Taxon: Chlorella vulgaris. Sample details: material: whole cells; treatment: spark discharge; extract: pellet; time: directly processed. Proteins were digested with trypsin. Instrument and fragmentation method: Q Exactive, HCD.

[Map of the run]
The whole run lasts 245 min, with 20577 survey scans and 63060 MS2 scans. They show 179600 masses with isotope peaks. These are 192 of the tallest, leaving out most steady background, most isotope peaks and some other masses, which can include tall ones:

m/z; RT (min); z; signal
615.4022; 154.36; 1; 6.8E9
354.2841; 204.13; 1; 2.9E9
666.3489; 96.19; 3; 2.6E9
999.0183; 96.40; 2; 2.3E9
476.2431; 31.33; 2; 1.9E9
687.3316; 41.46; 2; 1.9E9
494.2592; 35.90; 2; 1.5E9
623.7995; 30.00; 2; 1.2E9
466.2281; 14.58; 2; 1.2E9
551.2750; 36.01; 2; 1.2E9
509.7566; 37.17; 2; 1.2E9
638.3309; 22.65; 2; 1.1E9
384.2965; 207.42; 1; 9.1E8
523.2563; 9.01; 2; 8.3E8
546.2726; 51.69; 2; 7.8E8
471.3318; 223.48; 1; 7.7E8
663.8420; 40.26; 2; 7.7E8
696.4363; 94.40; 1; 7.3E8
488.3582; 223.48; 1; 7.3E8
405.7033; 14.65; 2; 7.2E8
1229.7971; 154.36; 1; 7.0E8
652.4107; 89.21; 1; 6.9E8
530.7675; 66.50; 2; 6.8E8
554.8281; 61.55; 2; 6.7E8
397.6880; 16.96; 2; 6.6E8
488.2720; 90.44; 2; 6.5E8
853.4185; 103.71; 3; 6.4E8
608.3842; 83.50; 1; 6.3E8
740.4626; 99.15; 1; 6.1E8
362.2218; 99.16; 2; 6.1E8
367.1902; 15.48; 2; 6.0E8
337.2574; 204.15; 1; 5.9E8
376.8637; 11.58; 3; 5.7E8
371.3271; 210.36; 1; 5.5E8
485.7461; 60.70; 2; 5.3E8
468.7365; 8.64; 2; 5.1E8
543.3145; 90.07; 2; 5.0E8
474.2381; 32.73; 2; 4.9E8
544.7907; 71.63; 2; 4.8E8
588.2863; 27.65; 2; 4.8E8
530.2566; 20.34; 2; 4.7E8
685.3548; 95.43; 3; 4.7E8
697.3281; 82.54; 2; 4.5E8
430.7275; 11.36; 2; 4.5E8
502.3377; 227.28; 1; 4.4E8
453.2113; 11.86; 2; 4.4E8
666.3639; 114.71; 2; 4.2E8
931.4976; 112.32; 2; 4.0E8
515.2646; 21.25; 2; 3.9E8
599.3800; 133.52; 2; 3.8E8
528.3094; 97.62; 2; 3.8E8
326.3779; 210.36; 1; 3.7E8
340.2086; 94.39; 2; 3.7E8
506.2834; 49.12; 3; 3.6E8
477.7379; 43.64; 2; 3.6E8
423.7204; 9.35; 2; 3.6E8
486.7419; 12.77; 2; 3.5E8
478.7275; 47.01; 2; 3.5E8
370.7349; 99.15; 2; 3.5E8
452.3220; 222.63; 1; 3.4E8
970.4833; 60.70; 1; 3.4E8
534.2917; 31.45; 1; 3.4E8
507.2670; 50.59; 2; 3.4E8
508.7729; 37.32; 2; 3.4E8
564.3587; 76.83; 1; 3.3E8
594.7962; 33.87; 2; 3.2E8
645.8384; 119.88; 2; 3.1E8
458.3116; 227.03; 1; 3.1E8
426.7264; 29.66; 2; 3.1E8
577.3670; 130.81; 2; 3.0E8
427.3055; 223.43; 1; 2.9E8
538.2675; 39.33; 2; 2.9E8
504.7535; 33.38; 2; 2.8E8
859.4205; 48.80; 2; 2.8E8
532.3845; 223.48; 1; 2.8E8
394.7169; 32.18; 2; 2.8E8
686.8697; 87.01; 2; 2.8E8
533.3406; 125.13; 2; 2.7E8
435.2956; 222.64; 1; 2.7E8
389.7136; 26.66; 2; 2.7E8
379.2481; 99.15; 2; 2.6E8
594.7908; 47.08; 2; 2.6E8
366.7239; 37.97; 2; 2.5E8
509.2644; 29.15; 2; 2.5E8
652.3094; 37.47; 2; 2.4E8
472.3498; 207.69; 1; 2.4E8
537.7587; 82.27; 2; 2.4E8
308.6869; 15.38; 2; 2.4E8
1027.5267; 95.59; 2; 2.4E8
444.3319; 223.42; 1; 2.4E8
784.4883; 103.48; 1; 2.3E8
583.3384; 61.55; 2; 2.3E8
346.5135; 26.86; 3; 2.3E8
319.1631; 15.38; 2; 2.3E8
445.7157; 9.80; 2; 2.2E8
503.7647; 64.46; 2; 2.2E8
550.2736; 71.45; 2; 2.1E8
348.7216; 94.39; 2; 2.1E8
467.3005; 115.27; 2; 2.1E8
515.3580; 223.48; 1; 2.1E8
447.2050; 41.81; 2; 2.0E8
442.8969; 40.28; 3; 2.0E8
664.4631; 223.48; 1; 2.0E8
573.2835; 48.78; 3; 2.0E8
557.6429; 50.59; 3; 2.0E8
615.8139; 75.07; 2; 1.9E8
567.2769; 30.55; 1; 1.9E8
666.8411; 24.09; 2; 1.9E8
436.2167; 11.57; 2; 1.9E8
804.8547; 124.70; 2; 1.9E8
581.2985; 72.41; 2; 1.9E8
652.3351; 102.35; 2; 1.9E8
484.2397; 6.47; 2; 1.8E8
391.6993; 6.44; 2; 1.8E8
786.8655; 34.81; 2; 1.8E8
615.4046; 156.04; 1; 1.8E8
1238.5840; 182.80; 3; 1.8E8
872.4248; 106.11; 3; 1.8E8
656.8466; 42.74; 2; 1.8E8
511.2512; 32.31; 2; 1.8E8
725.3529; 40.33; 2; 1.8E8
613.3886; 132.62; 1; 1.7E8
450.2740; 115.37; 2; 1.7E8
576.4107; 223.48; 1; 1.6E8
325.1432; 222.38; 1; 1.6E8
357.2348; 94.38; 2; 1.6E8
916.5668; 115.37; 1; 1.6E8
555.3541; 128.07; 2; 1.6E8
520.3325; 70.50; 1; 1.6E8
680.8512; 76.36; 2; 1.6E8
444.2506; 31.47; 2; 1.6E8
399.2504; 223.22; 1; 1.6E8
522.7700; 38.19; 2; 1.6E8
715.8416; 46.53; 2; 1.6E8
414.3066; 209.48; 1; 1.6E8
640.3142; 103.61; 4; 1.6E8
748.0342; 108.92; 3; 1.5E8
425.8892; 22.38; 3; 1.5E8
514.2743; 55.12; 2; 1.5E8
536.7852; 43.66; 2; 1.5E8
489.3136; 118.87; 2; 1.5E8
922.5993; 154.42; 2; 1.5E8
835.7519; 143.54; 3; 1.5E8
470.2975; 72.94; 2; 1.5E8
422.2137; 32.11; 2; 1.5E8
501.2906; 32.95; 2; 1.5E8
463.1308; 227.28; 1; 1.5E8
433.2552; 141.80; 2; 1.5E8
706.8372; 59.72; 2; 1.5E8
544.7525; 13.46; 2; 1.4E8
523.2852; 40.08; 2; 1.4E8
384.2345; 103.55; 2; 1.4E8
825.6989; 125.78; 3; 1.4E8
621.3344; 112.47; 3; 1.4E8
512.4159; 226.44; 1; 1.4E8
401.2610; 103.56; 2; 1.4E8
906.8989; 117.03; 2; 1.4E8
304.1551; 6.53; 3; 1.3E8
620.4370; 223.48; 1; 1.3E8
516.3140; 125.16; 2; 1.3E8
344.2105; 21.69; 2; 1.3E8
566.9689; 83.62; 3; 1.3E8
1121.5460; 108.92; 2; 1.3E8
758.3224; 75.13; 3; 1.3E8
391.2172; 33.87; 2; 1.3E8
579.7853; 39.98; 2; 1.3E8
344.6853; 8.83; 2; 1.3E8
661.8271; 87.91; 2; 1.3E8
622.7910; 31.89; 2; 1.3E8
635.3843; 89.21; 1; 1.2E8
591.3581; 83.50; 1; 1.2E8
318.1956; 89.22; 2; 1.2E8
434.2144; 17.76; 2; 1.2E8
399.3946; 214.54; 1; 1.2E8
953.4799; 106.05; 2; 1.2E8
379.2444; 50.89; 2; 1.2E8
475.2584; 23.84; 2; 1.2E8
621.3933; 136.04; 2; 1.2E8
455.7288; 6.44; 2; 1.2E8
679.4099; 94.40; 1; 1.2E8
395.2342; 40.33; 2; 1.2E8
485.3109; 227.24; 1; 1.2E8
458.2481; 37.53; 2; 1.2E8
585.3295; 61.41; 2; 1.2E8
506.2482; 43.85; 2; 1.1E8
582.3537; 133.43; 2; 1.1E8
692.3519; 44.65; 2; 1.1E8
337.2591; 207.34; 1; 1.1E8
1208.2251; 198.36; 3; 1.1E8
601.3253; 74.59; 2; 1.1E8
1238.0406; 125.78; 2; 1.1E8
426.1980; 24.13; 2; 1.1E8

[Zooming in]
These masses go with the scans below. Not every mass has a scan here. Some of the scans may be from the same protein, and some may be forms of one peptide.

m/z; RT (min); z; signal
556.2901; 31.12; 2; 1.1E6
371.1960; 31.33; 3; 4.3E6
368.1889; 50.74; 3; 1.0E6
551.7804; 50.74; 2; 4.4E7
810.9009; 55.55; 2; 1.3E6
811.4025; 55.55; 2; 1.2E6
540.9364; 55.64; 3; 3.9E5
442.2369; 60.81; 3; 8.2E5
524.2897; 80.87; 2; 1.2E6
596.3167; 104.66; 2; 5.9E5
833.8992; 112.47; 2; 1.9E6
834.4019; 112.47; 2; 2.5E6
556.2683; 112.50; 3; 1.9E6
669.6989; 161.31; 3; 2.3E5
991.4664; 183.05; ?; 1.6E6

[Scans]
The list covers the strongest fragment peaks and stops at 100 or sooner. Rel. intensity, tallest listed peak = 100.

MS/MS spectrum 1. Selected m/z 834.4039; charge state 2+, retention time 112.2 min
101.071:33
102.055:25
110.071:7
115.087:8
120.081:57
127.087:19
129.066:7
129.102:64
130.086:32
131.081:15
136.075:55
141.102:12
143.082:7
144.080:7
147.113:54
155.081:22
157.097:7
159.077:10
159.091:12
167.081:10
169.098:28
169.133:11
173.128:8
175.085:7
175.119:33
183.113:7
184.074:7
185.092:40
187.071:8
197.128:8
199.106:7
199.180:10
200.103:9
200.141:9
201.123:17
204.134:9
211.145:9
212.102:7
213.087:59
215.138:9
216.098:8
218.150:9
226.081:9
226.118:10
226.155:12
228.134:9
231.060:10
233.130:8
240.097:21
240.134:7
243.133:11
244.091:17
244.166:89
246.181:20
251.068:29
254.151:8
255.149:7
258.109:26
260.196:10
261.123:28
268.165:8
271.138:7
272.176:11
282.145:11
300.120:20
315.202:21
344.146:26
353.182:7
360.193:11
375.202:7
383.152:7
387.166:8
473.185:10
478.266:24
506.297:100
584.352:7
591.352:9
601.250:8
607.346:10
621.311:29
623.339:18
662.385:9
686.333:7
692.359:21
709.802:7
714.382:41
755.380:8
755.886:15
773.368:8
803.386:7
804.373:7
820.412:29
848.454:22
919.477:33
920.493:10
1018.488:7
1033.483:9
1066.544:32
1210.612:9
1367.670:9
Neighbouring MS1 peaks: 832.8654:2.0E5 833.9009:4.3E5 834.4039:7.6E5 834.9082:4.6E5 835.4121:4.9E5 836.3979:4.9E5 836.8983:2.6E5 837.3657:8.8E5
ID: DDIEQFVQADPYVK selected as M+1
Chance of being right: 99%
From: YCII-related domain-containing protein (D9Q98_000354, A0A9D4TYX5)
Matched peaks: {"y1": 147.113, "y2": 246.181, "y4": 506.297, "y6": 692.359, "y7": 820.412, "y8": 919.477, "y9": 1066.544, "b2": 231.060, "b3": 344.146, "b4": 473.185, "b5": 601.250, "y1-H2O": 129.102, "y1-NH3": 130.086, "y7-NH3": 803.386, "internal PYV": 360.193, "internal QFV": 375.202, "imm Q": 101.071, "imm E": 102.055, "imm F": 120.081, "imm Y": 136.075}

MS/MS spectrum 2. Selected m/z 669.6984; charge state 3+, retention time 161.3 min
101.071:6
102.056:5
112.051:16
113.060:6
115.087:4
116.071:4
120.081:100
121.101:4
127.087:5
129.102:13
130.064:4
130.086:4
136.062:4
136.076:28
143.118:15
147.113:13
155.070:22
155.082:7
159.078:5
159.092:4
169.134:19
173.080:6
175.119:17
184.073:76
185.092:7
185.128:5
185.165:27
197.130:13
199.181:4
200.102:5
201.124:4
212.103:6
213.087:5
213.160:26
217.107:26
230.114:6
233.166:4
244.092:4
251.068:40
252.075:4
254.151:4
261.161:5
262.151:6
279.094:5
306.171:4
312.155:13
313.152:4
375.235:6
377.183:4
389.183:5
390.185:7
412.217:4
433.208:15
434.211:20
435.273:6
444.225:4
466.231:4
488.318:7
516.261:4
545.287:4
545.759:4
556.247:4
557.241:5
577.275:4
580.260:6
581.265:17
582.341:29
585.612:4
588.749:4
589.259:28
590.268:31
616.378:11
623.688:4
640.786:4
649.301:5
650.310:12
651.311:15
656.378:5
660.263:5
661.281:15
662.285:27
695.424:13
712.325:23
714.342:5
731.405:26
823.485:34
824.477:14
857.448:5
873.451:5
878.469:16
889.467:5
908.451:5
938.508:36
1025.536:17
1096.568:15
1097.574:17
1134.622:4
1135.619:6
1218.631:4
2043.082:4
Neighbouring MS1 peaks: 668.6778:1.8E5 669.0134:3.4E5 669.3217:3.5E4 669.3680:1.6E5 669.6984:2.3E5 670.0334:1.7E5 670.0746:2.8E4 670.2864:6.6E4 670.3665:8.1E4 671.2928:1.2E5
ID: LVMAGALTDPVDGAIFIFR selected as M+1
Chance of being right: 99%
From: YCII-related domain-containing protein (D9Q98_000354, A0A9D4TYX5)
Matched peaks: {"y1": 175.119, "y3": 435.273, "y4": 582.341, "y5": 695.424, "y7": 823.485, "y8": 938.508, "y10": 1134.622, "b2": 213.160, "b7": 656.378, "a2": 185.165, "internal AGA": 200.102, "internal DGA": 244.092, "internal DPV": 312.155, "imm F": 120.081, "y10 13C": 1135.619}

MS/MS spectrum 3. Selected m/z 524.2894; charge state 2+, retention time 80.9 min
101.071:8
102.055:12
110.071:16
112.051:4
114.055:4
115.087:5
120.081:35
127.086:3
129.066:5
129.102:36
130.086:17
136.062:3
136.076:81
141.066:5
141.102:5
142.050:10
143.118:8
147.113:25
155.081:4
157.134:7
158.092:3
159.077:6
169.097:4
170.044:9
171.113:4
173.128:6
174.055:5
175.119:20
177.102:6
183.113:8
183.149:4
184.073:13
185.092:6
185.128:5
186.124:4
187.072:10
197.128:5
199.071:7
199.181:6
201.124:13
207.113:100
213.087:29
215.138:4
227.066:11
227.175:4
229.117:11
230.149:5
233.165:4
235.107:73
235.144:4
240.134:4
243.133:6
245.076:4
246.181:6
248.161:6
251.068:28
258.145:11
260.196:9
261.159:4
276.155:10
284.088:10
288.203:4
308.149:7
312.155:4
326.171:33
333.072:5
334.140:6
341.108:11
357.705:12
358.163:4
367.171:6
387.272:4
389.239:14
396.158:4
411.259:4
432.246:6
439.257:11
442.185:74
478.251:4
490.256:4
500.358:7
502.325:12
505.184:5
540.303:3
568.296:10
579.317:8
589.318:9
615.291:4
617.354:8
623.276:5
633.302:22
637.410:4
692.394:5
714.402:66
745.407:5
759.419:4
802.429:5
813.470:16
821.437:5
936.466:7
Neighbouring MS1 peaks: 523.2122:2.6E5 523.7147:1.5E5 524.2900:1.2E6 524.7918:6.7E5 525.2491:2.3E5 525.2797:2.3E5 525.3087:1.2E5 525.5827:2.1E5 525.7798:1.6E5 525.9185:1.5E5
ID: AYVPDILEK
Chance of being right: 99%
From: YCII-related domain-containing protein (D9Q98_000354, A0A9D4TYX5)
Matched peaks: {"y1": 147.113, "y2": 276.155, "y3": 389.239, "y4": 502.325, "y5": 617.354, "y6": 714.402, "y6 2+": 357.705, "y7": 813.470, "b2": 235.107, "y1-H2O": 129.102, "y1-NH3": 130.086, "y2-H2O": 258.145, "a2": 207.113, "internal VPD": 312.155, "internal PDI": 326.171, "internal PDIL": 439.257, "internal PDILE": 568.296, "imm E": 102.055, "imm Y": 136.076}

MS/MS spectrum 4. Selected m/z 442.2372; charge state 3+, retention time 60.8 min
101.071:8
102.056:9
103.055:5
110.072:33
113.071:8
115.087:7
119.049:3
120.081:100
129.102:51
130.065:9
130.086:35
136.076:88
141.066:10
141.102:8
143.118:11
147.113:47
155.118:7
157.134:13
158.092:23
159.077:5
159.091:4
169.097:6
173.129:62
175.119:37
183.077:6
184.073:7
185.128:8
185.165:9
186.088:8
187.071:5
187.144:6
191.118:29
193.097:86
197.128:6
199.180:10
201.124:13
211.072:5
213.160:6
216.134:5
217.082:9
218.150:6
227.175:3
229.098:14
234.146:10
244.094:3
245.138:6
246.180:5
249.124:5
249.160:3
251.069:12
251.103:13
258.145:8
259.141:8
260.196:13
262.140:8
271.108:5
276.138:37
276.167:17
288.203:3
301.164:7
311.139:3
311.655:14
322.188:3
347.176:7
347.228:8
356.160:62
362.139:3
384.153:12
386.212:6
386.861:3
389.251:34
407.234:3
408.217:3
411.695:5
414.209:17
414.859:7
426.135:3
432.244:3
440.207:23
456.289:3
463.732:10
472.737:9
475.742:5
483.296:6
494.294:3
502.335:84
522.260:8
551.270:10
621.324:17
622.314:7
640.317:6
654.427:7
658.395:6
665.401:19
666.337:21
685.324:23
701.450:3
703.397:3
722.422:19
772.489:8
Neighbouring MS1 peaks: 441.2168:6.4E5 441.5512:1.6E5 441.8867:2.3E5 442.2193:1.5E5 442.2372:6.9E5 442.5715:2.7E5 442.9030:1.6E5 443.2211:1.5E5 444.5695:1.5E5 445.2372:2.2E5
ID: RAE[Carbamidomethyl]HAAEGVLSK
Chance of being right: 30%
Lower-ranked matches: [Carbamidomethyl]-RAEHAAEGVLSK, probability 25%
From: Uncharacterized protein (D9Q98_001400, A0A9D4U0A9), if the peptide is right
Matched peaks, assuming the first: {"y1": 147.113, "y2": 234.146, "y3": 347.228, "y7": 703.397, "b3": 414.209, "b4": 551.270, "b4 2+": 276.138, "b5": 622.314, "b5 2+": 311.655, "b6 2+": 347.176, "b7 2+": 411.695, "b8 2+": 440.207, "y1-H2O": 129.102, "y1-NH3": 130.086, "y2-H2O": 216.134, "a3": 386.212, "imm E": 102.056, "imm H": 110.072}

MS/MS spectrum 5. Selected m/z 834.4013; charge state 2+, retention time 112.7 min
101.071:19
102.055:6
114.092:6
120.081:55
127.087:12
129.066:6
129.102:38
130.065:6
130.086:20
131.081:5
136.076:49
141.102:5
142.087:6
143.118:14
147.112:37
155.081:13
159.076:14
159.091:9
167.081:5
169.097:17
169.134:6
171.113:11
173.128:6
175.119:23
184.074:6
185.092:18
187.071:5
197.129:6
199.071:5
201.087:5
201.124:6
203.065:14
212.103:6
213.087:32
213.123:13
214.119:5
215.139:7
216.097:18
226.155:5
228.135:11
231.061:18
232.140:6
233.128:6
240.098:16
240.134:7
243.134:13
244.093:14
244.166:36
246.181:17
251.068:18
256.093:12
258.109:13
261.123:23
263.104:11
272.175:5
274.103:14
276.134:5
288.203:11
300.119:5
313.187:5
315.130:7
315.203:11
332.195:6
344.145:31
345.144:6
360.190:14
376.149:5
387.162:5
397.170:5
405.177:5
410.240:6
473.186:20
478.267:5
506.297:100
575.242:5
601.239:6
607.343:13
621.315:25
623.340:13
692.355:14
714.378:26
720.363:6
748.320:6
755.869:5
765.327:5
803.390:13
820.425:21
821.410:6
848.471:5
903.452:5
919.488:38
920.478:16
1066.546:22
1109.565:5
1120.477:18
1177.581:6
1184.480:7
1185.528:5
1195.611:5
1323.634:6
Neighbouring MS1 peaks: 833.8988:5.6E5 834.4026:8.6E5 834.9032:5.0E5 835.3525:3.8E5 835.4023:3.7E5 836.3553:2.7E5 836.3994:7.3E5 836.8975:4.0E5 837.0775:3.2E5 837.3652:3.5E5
ID: DDIEQFVQADPYVK selected as M+1
Chance of being right: 99%
From: YCII-related domain-containing protein (D9Q98_000354, A0A9D4TYX5)
Matched peaks: {"y1": 147.112, "y2": 246.181, "y4": 506.297, "y5": 621.315, "y6": 692.355, "y7": 820.425, "y8": 919.488, "y9": 1066.546, "y11": 1323.634, "b2": 231.061, "b3": 344.145, "b4": 473.186, "b5": 601.239, "b6": 748.320, "y1-H2O": 129.102, "y1-NH3": 130.086, "y7-NH3": 803.390, "y10-NH3": 1177.581, "a2": 203.065, "internal QAD": 315.130, "internal PYV": 360.190, "internal DPY": 376.149, "internal EQF": 405.177, "imm Q": 101.071, "imm E": 102.055, "imm F": 120.081, "imm Y": 136.076}

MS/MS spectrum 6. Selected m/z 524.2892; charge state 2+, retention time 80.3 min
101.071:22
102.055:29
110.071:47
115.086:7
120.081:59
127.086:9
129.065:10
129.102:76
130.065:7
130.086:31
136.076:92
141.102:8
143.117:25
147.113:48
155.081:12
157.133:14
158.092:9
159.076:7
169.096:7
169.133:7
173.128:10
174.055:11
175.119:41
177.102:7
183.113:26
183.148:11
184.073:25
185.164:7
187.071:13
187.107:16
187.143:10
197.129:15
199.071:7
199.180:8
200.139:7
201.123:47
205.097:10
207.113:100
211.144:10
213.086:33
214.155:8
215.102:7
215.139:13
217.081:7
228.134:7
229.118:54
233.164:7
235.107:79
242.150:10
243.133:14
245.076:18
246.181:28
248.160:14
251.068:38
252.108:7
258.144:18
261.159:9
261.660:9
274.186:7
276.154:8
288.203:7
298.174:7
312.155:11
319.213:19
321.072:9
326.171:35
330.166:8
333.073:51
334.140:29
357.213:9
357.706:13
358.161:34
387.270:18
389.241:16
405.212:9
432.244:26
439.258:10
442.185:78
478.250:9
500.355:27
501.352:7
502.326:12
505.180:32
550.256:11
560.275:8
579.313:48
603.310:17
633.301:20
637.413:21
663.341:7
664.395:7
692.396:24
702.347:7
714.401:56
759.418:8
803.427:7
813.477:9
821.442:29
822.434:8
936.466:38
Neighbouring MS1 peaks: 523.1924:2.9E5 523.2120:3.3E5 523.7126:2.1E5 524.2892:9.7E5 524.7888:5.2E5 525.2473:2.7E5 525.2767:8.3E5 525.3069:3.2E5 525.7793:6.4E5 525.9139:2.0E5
The same precursor as scan 3. The peaks in common include that scan's b2, y1, y2, y3, y4, y6, y6 2+ and y7.
ID: AYVPDILEK
Chance of being right: 99%
From: YCII-related domain-containing protein (D9Q98_000354, A0A9D4TYX5)
Matched peaks: {"y1": 147.113, "y2": 276.154, "y3": 389.241, "y4": 502.326, "y6": 714.401, "y6 2+": 357.706, "y7": 813.477, "b2": 235.107, "y1-H2O": 129.102, "y1-NH3": 130.086, "y2-H2O": 258.144, "a2": 207.113, "internal VPD": 312.155, "internal PDI": 326.171, "internal PDIL": 439.258, "imm E": 102.055, "imm Y": 136.076}

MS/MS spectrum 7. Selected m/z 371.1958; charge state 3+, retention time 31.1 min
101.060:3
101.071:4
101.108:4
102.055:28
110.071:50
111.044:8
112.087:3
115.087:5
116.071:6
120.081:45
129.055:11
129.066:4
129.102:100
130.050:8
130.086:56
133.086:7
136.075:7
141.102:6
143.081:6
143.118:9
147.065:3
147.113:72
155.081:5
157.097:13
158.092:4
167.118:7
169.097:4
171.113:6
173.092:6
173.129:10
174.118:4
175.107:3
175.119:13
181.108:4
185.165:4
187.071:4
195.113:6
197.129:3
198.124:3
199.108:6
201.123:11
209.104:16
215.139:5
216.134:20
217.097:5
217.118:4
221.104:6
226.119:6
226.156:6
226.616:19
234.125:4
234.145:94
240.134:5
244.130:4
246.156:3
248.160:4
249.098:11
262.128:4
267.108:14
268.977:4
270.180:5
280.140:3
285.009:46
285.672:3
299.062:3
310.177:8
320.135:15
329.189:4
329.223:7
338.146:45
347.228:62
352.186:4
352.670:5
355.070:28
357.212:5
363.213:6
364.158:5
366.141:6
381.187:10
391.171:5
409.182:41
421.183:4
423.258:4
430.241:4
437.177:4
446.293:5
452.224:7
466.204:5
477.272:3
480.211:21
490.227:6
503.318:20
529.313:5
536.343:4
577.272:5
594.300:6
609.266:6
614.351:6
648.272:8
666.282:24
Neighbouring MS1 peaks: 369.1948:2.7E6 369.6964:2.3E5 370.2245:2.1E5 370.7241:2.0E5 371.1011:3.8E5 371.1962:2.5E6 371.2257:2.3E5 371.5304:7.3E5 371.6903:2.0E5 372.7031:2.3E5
ID: AEHAAEGVLSK
Chance of being right: 99%
From: Uncharacterized protein (D9Q98_001400, A0A9D4U0A9)
Matched peaks: {"y1": 147.113, "y2": 234.145, "y3": 347.228, "y3 2+": 174.118, "y4": 446.293, "y5": 503.318, "b3": 338.146, "b4": 409.182, "b6": 609.266, "b7": 666.282, "y1-H2O": 129.102, "y1-NH3": 130.086, "y2-H2O": 216.134, "y2-NH3": 217.118, "y4-NH3 2+": 215.139, "y6-H2O": 614.351, "b3-H2O": 320.135, "b4-H2O": 391.171, "b7-H2O": 648.272, "a2": 173.092, "a4": 381.187, "internal AA-CO": 115.087, "internal AA": 143.081, "internal GV": 157.097, "internal LS-CO": 173.129, "internal HA-CO": 181.108, "internal EG": 187.071, "internal LS": 201.123, "internal HA": 209.104, "internal EH-H2O": 249.098, "internal EH": 267.108, "internal GVL": 270.180, "internal HAA": 280.140, "internal GVLS": 357.212, "imm K": 101.108, "imm E": 102.055, "imm H": 110.071}

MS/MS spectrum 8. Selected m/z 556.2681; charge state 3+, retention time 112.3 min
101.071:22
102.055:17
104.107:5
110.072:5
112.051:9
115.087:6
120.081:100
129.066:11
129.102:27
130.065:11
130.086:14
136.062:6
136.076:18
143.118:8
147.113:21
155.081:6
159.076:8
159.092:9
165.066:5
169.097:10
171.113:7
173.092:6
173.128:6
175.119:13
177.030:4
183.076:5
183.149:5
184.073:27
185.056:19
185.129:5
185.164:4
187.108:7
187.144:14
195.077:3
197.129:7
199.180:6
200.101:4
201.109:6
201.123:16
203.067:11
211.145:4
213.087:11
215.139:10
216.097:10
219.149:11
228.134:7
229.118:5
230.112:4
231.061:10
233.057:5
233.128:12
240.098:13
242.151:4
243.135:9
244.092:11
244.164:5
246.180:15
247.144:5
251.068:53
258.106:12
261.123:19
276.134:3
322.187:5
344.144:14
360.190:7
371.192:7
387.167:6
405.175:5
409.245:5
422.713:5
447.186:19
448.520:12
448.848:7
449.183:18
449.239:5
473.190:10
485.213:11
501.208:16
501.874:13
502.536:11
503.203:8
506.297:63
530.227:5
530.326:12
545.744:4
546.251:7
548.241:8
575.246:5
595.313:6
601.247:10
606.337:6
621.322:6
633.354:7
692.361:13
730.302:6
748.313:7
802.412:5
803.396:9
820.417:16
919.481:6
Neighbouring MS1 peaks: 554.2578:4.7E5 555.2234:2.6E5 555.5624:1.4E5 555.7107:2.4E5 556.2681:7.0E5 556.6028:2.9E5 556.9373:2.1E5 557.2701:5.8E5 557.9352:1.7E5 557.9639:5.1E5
ID: DDIEQFVQADPYVK
Chance of being right: 99%
From: YCII-related domain-containing protein (D9Q98_000354, A0A9D4TYX5)
Matched peaks: {"y1": 147.113, "y2": 246.180, "y3": 409.245, "y4": 506.297, "y5": 621.322, "y6": 692.361, "y7": 820.417, "y8": 919.481, "b2": 231.061, "b3": 344.144, "b4": 473.190, "b5": 601.247, "b6": 748.313, "y1-H2O": 129.102, "y1-NH3": 130.086, "y7-H2O": 802.412, "y7-NH3": 803.396, "b6-H2O": 730.302, "a2": 203.067, "internal PYV": 360.190, "internal IEQ": 371.192, "internal EQF-H2O": 387.167, "internal EQF": 405.175, "internal ADPY": 447.186, "imm Q": 101.071, "imm E": 102.055, "imm F": 120.081, "imm Y": 136.076}

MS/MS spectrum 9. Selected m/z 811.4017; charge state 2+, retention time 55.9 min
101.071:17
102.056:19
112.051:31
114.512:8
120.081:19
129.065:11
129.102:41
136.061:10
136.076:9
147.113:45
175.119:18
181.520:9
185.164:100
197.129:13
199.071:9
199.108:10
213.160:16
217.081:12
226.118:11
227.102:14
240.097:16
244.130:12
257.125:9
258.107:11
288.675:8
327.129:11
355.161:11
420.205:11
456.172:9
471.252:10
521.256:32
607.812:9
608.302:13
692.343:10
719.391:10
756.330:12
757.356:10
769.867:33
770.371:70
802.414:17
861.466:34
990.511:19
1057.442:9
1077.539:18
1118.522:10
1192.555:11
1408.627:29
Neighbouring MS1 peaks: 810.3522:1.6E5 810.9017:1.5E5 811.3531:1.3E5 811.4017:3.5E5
ID: LVSEDSEAAVVTSGEK selected as M+1
Chance of being right: 99%
From: Uncharacterized protein (D9Q98_007355, A0A9D4YVF2)
Matched peaks: {"y1": 147.113, "y4": 420.205, "y5": 521.256, "y7": 719.391, "y9": 861.466, "y10": 990.511, "y11": 1077.539, "y12": 1192.555, "y14": 1408.627, "b2": 213.160, "y1-H2O": 129.102, "a2": 185.164, "imm E": 102.056}

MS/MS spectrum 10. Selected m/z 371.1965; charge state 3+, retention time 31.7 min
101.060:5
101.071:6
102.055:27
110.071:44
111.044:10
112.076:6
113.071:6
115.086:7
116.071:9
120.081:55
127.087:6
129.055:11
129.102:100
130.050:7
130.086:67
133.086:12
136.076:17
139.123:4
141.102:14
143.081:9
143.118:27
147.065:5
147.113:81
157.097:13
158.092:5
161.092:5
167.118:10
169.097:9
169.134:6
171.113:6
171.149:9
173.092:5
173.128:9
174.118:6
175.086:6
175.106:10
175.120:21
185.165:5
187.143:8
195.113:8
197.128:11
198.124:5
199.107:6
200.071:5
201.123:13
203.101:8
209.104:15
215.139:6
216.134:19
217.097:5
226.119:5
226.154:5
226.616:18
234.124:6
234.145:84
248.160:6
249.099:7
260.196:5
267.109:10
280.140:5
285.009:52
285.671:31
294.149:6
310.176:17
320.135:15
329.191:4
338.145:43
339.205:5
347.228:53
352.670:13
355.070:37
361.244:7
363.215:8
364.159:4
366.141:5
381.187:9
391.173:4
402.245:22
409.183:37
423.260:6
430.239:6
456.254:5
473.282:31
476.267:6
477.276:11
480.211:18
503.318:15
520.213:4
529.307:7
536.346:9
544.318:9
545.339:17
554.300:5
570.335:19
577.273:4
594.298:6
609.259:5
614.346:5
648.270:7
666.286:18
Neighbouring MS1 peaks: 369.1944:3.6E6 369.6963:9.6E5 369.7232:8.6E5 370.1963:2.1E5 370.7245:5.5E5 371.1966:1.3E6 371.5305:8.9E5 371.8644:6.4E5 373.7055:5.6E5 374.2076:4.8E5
The same precursor as scan 7. Shared peaks include scan 7's b4, b6, b7, y1, y2, y3, y3 2+ and y5.
ID: AEHAAEGVLSK
Chance of being right: 99%
From: Uncharacterized protein (D9Q98_001400, A0A9D4U0A9)
Matched peaks: {"y1": 147.113, "y2": 234.145, "y3": 347.228, "y3 2+": 174.118, "y5": 503.318, "y9 2+": 456.254, "b3": 338.145, "b4": 409.183, "b6": 609.259, "b7": 666.286, "y1-H2O": 129.102, "y1-NH3": 130.086, "y2-H2O": 216.134, "y4-NH3 2+": 215.139, "y6-H2O": 614.346, "b3-H2O": 320.135, "b4-H2O": 391.173, "b7-H2O": 648.270, "a2": 173.092, "a4": 381.187, "internal HAA": 280.140, "imm E": 102.055, "imm H": 110.071}

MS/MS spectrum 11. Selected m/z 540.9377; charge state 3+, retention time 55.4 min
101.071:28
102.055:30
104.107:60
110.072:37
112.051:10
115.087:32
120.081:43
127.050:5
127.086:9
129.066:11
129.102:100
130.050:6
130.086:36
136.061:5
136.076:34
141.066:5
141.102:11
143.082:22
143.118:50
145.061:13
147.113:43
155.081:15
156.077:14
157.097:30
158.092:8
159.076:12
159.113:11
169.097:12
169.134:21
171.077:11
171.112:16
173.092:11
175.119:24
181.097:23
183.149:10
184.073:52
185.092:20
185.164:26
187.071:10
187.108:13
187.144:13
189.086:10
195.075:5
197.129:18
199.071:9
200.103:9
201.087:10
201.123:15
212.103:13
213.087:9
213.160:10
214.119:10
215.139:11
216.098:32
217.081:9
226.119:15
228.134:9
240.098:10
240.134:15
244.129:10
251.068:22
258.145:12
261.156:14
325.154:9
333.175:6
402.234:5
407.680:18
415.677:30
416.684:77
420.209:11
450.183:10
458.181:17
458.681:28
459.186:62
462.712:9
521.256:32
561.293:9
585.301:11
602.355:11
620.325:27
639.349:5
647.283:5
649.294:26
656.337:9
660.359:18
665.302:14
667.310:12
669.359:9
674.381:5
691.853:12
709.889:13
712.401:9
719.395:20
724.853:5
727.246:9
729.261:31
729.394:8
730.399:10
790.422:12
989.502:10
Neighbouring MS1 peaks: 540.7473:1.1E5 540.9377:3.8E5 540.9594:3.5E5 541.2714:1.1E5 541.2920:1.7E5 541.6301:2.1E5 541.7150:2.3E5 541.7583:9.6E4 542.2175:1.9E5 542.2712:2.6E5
ID: LVSEDSEAAVVTSGEK
Chance of being right: 90%
From: Uncharacterized protein (D9Q98_007355, A0A9D4YVF2)
Matched peaks: {"y1": 147.113, "y3": 333.175, "y4": 420.209, "y5": 521.256, "y6": 620.325, "y7": 719.395, "y8": 790.422, "b2": 213.160, "y1-H2O": 129.102, "y1-NH3": 130.086, "y2-H2O": 258.145, "a2": 185.164, "imm E": 102.055}

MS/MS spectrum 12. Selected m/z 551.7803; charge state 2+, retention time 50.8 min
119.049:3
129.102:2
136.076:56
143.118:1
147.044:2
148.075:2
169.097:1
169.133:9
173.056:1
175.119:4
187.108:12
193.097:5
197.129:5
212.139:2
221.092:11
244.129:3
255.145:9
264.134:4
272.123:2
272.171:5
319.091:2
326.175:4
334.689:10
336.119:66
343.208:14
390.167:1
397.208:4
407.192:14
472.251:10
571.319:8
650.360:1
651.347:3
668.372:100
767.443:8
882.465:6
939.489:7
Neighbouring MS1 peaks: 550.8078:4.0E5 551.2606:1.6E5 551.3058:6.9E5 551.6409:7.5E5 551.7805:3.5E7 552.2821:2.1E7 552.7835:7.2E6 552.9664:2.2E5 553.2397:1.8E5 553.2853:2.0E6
ID: YGDVPVEAPR
Chance of being right: 99%
From: Uncharacterized protein (D9Q98_001400, A0A9D4U0A9)
Matched peaks: {"y1": 175.119, "y2": 272.171, "y3": 343.208, "y4": 472.251, "y5": 571.319, "y6": 668.372, "y6 2+": 334.689, "y7": 767.443, "y8": 882.465, "y9": 939.489, "b2": 221.092, "b3": 336.119, "y2-NH3": 255.145, "y6-H2O": 650.360, "y6-NH3": 651.347, "y6-NH3 2+": 326.175, "a2": 193.097, "internal AP": 169.097, "internal VP-CO": 169.133, "internal GD": 173.056, "internal VP": 197.129, "internal GDV": 272.123, "internal PVEA": 397.208, "imm Y": 136.076}

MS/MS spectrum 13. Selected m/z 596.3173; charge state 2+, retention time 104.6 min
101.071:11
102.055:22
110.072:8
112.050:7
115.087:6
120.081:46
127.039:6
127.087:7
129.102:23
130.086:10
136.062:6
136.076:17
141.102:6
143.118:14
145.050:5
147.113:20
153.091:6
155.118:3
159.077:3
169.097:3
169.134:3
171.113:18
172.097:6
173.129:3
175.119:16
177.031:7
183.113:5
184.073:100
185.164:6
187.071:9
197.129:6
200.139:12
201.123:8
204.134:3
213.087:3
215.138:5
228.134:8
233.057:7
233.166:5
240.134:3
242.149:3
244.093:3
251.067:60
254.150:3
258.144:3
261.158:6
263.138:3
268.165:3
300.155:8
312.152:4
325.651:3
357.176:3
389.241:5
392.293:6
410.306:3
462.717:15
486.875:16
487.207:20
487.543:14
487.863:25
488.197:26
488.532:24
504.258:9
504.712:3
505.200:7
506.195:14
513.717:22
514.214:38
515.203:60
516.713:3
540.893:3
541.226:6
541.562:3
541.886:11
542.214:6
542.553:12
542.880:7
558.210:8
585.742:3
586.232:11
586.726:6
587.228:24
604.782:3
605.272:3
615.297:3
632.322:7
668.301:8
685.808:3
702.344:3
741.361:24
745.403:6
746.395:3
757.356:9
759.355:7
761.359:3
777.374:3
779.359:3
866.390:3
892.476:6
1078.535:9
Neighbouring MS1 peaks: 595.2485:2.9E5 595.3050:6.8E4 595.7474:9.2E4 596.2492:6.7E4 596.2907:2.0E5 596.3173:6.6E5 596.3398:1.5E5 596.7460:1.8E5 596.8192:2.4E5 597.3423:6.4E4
ID: LGEFLQDLEK
Chance of being right: 99%
From: CBS domain-containing protein (D9Q98_008942, A0A9D4TGT6)
Matched peaks: {"y1": 147.113, "y3": 389.241, "y4": 504.258, "y5": 632.322, "y6": 745.403, "y7": 892.476, "y9": 1078.535, "b2": 171.113, "b3": 300.155, "y1-H2O": 129.102, "y1-NH3": 130.086, "y2-H2O": 258.144, "y5-NH3": 615.297, "a2": 143.118, "imm Q": 101.071, "imm E": 102.055, "imm F": 120.081}

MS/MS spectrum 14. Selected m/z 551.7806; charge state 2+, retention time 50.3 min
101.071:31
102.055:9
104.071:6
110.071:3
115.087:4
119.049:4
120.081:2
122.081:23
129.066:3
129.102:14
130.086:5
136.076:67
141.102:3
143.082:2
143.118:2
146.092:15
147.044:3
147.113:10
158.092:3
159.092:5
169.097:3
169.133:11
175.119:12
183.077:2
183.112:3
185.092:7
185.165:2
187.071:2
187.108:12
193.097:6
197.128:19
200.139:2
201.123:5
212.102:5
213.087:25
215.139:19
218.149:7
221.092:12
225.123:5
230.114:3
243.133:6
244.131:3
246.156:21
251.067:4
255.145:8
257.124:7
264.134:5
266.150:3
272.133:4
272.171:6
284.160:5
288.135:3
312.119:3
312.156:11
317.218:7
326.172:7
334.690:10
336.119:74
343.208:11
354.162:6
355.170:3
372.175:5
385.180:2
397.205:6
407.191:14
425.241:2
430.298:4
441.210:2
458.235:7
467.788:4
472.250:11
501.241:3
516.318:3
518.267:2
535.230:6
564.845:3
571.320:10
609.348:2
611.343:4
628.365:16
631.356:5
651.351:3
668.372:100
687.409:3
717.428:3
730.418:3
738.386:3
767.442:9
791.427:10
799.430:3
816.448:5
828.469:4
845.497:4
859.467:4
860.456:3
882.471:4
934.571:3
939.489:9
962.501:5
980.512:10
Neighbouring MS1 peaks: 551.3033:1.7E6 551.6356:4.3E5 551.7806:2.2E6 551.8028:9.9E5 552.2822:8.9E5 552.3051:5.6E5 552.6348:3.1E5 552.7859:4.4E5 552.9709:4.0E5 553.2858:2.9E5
Same precursor as scan 12. Shared peaks include that scan's y3, y4, y5, y6, y6 2+, y7, y8 and y9.
ID: YGDVPVEAPR
Chance of being right: 99%
From: Uncharacterized protein (D9Q98_001400, A0A9D4U0A9)
Matched peaks: {"y1": 175.119, "y2": 272.171, "y3": 343.208, "y4": 472.250, "y5": 571.320, "y6": 668.372, "y6 2+": 334.690, "y7": 767.442, "y8": 882.471, "y9": 939.489, "b2": 221.092, "b3": 336.119, "y1-NH3": 158.092, "y2-NH3": 255.145, "y6-NH3": 651.351, "a2": 193.097, "internal AP-CO": 141.102, "internal AP": 169.097, "internal VP-CO": 169.133, "internal VP": 197.128, "internal DVP": 312.156, "internal PVE": 326.172, "internal PVEA": 397.205, "internal VPVE": 425.241, "imm E": 102.055, "imm Y": 136.076}

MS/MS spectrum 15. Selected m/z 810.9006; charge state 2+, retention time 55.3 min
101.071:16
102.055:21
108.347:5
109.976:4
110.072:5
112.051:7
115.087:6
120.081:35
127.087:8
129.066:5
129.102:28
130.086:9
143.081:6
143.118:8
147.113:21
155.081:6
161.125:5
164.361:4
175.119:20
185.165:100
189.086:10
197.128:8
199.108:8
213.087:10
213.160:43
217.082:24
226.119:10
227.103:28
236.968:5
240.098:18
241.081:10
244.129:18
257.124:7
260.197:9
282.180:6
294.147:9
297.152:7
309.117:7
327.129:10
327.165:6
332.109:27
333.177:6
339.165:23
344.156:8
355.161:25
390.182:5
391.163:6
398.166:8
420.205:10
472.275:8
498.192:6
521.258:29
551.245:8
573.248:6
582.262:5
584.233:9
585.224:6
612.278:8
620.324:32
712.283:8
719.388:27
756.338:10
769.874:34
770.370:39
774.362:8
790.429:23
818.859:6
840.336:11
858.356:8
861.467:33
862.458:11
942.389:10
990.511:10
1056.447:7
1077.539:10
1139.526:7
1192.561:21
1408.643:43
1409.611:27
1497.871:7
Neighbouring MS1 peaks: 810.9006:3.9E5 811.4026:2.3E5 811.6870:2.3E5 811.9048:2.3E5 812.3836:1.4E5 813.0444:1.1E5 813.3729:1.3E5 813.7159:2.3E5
Same neutral mass as scan 11, at another charge and at about the same time. Shared peaks include that scan's b2, y1, y3, y4, y5, y6, y7 and y8.
ID: LVSEDSEAAVVTSGEK
Chance of being right: 99%
From: Uncharacterized protein (D9Q98_007355, A0A9D4YVF2)
Matched peaks: {"y1": 147.113, "y3": 333.177, "y4": 420.205, "y5": 521.258, "y6": 620.324, "y7": 719.388, "y8": 790.429, "y9": 861.467, "y10": 990.511, "y11": 1077.539, "y12": 1192.561, "y14": 1408.643, "b2": 213.160, "y1-H2O": 129.102, "y1-NH3": 130.086, "b3-H2O": 282.180, "a2": 185.165, "internal SED": 332.109, "imm E": 102.055}

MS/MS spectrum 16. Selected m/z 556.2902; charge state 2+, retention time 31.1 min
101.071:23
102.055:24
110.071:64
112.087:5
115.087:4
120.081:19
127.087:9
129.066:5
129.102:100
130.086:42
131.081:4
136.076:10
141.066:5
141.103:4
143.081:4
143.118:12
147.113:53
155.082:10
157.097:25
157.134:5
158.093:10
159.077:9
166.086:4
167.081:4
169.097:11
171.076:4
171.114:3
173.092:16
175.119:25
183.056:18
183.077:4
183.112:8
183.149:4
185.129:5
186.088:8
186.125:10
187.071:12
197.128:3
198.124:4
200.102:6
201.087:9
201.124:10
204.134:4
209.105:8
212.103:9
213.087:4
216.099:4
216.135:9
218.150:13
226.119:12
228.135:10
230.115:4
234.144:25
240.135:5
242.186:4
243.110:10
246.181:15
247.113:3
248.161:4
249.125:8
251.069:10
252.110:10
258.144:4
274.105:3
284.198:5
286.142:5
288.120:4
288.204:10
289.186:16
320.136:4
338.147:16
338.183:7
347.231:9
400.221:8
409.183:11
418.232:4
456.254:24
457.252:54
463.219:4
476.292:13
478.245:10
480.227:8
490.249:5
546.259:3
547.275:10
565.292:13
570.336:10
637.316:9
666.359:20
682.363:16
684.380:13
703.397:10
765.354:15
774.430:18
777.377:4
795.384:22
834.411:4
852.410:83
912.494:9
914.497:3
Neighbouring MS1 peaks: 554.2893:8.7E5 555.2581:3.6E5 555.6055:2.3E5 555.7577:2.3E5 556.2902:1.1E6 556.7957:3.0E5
The same neutral mass as scan 7, in a different charge state and at about the same time. Shared peaks include that scan's b3, b4, y1, y2 and y3.
ID: AEHAAEGVLSK
Chance of being right: 99%
From: Uncharacterized protein (D9Q98_001400, A0A9D4U0A9)
Matched peaks: {"y1": 147.113, "y2": 234.144, "y3": 347.231, "y7": 703.397, "y8": 774.430, "y9 2+": 456.254, "b2": 201.087, "b3": 338.147, "b4": 409.183, "b5": 480.227, "b8": 765.354, "y1-H2O": 129.102, "y1-NH3": 130.086, "y2-H2O": 216.135, "b2-H2O": 183.077, "b3-H2O": 320.136, "a2": 173.092, "internal EGV": 286.142, "imm E": 102.055, "imm H": 110.071}

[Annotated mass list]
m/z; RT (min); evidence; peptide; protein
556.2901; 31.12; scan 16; AEHAAEGVLSK; Uncharacterized protein (A0A9D4U0A9)
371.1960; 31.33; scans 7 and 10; AEHAAEGVLSK; Uncharacterized protein (A0A9D4U0A9)
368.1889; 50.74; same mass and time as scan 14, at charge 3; YGDVPVEAPR; Uncharacterized protein (A0A9D4U0A9)
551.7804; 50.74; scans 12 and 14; YGDVPVEAPR; Uncharacterized protein (A0A9D4U0A9)
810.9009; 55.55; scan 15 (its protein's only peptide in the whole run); LVSEDSEAAVVTSGEK; Uncharacterized protein (A0A9D4YVF2) (rests on one peptide)
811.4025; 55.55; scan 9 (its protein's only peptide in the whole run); LVSEDSEAAVVTSGEK selected as M+1; Uncharacterized protein (A0A9D4YVF2) (rests on one peptide)
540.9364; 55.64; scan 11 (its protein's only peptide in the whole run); LVSEDSEAAVVTSGEK; Uncharacterized protein (A0A9D4YVF2) (rests on one peptide)
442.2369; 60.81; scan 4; RAE[Carbamidomethyl]HAAEGVLSK (only a guess); Uncharacterized protein (A0A9D4U0A9), if the peptide is right
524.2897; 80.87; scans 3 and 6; AYVPDILEK; YCII-related domain-containing protein (A0A9D4TYX5)
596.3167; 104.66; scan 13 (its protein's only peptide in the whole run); LGEFLQDLEK; CBS domain-containing protein (A0A9D4TGT6) (rests on one peptide)
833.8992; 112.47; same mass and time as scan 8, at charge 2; DDIEQFVQADPYVK; YCII-related domain-containing protein (A0A9D4TYX5)
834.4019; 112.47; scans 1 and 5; DDIEQFVQADPYVK selected as M+1; YCII-related domain-containing protein (A0A9D4TYX5)
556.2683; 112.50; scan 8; DDIEQFVQADPYVK; YCII-related domain-containing protein (A0A9D4TYX5)
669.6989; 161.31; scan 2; LVMAGALTDPVDGAIFIFR selected as M+1; YCII-related domain-containing protein (A0A9D4TYX5)
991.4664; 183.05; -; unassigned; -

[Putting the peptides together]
- Scans 1, 2, 3, 5, 6 and 8: 3 peptides of YCII-related domain-containing protein (D9Q98_000354, A0A9D4TYX5). These scans cover residues 16-24, 45-63 and 68-81 of its 101 residues.
- Scans 7, 10, 12, 14 and 16: 2 peptides of Uncharacterized protein (D9Q98_001400, A0A9D4U0A9). These scans cover residues 253-263 and 297-306 of its 313 residues. Scan 4 may belong here too.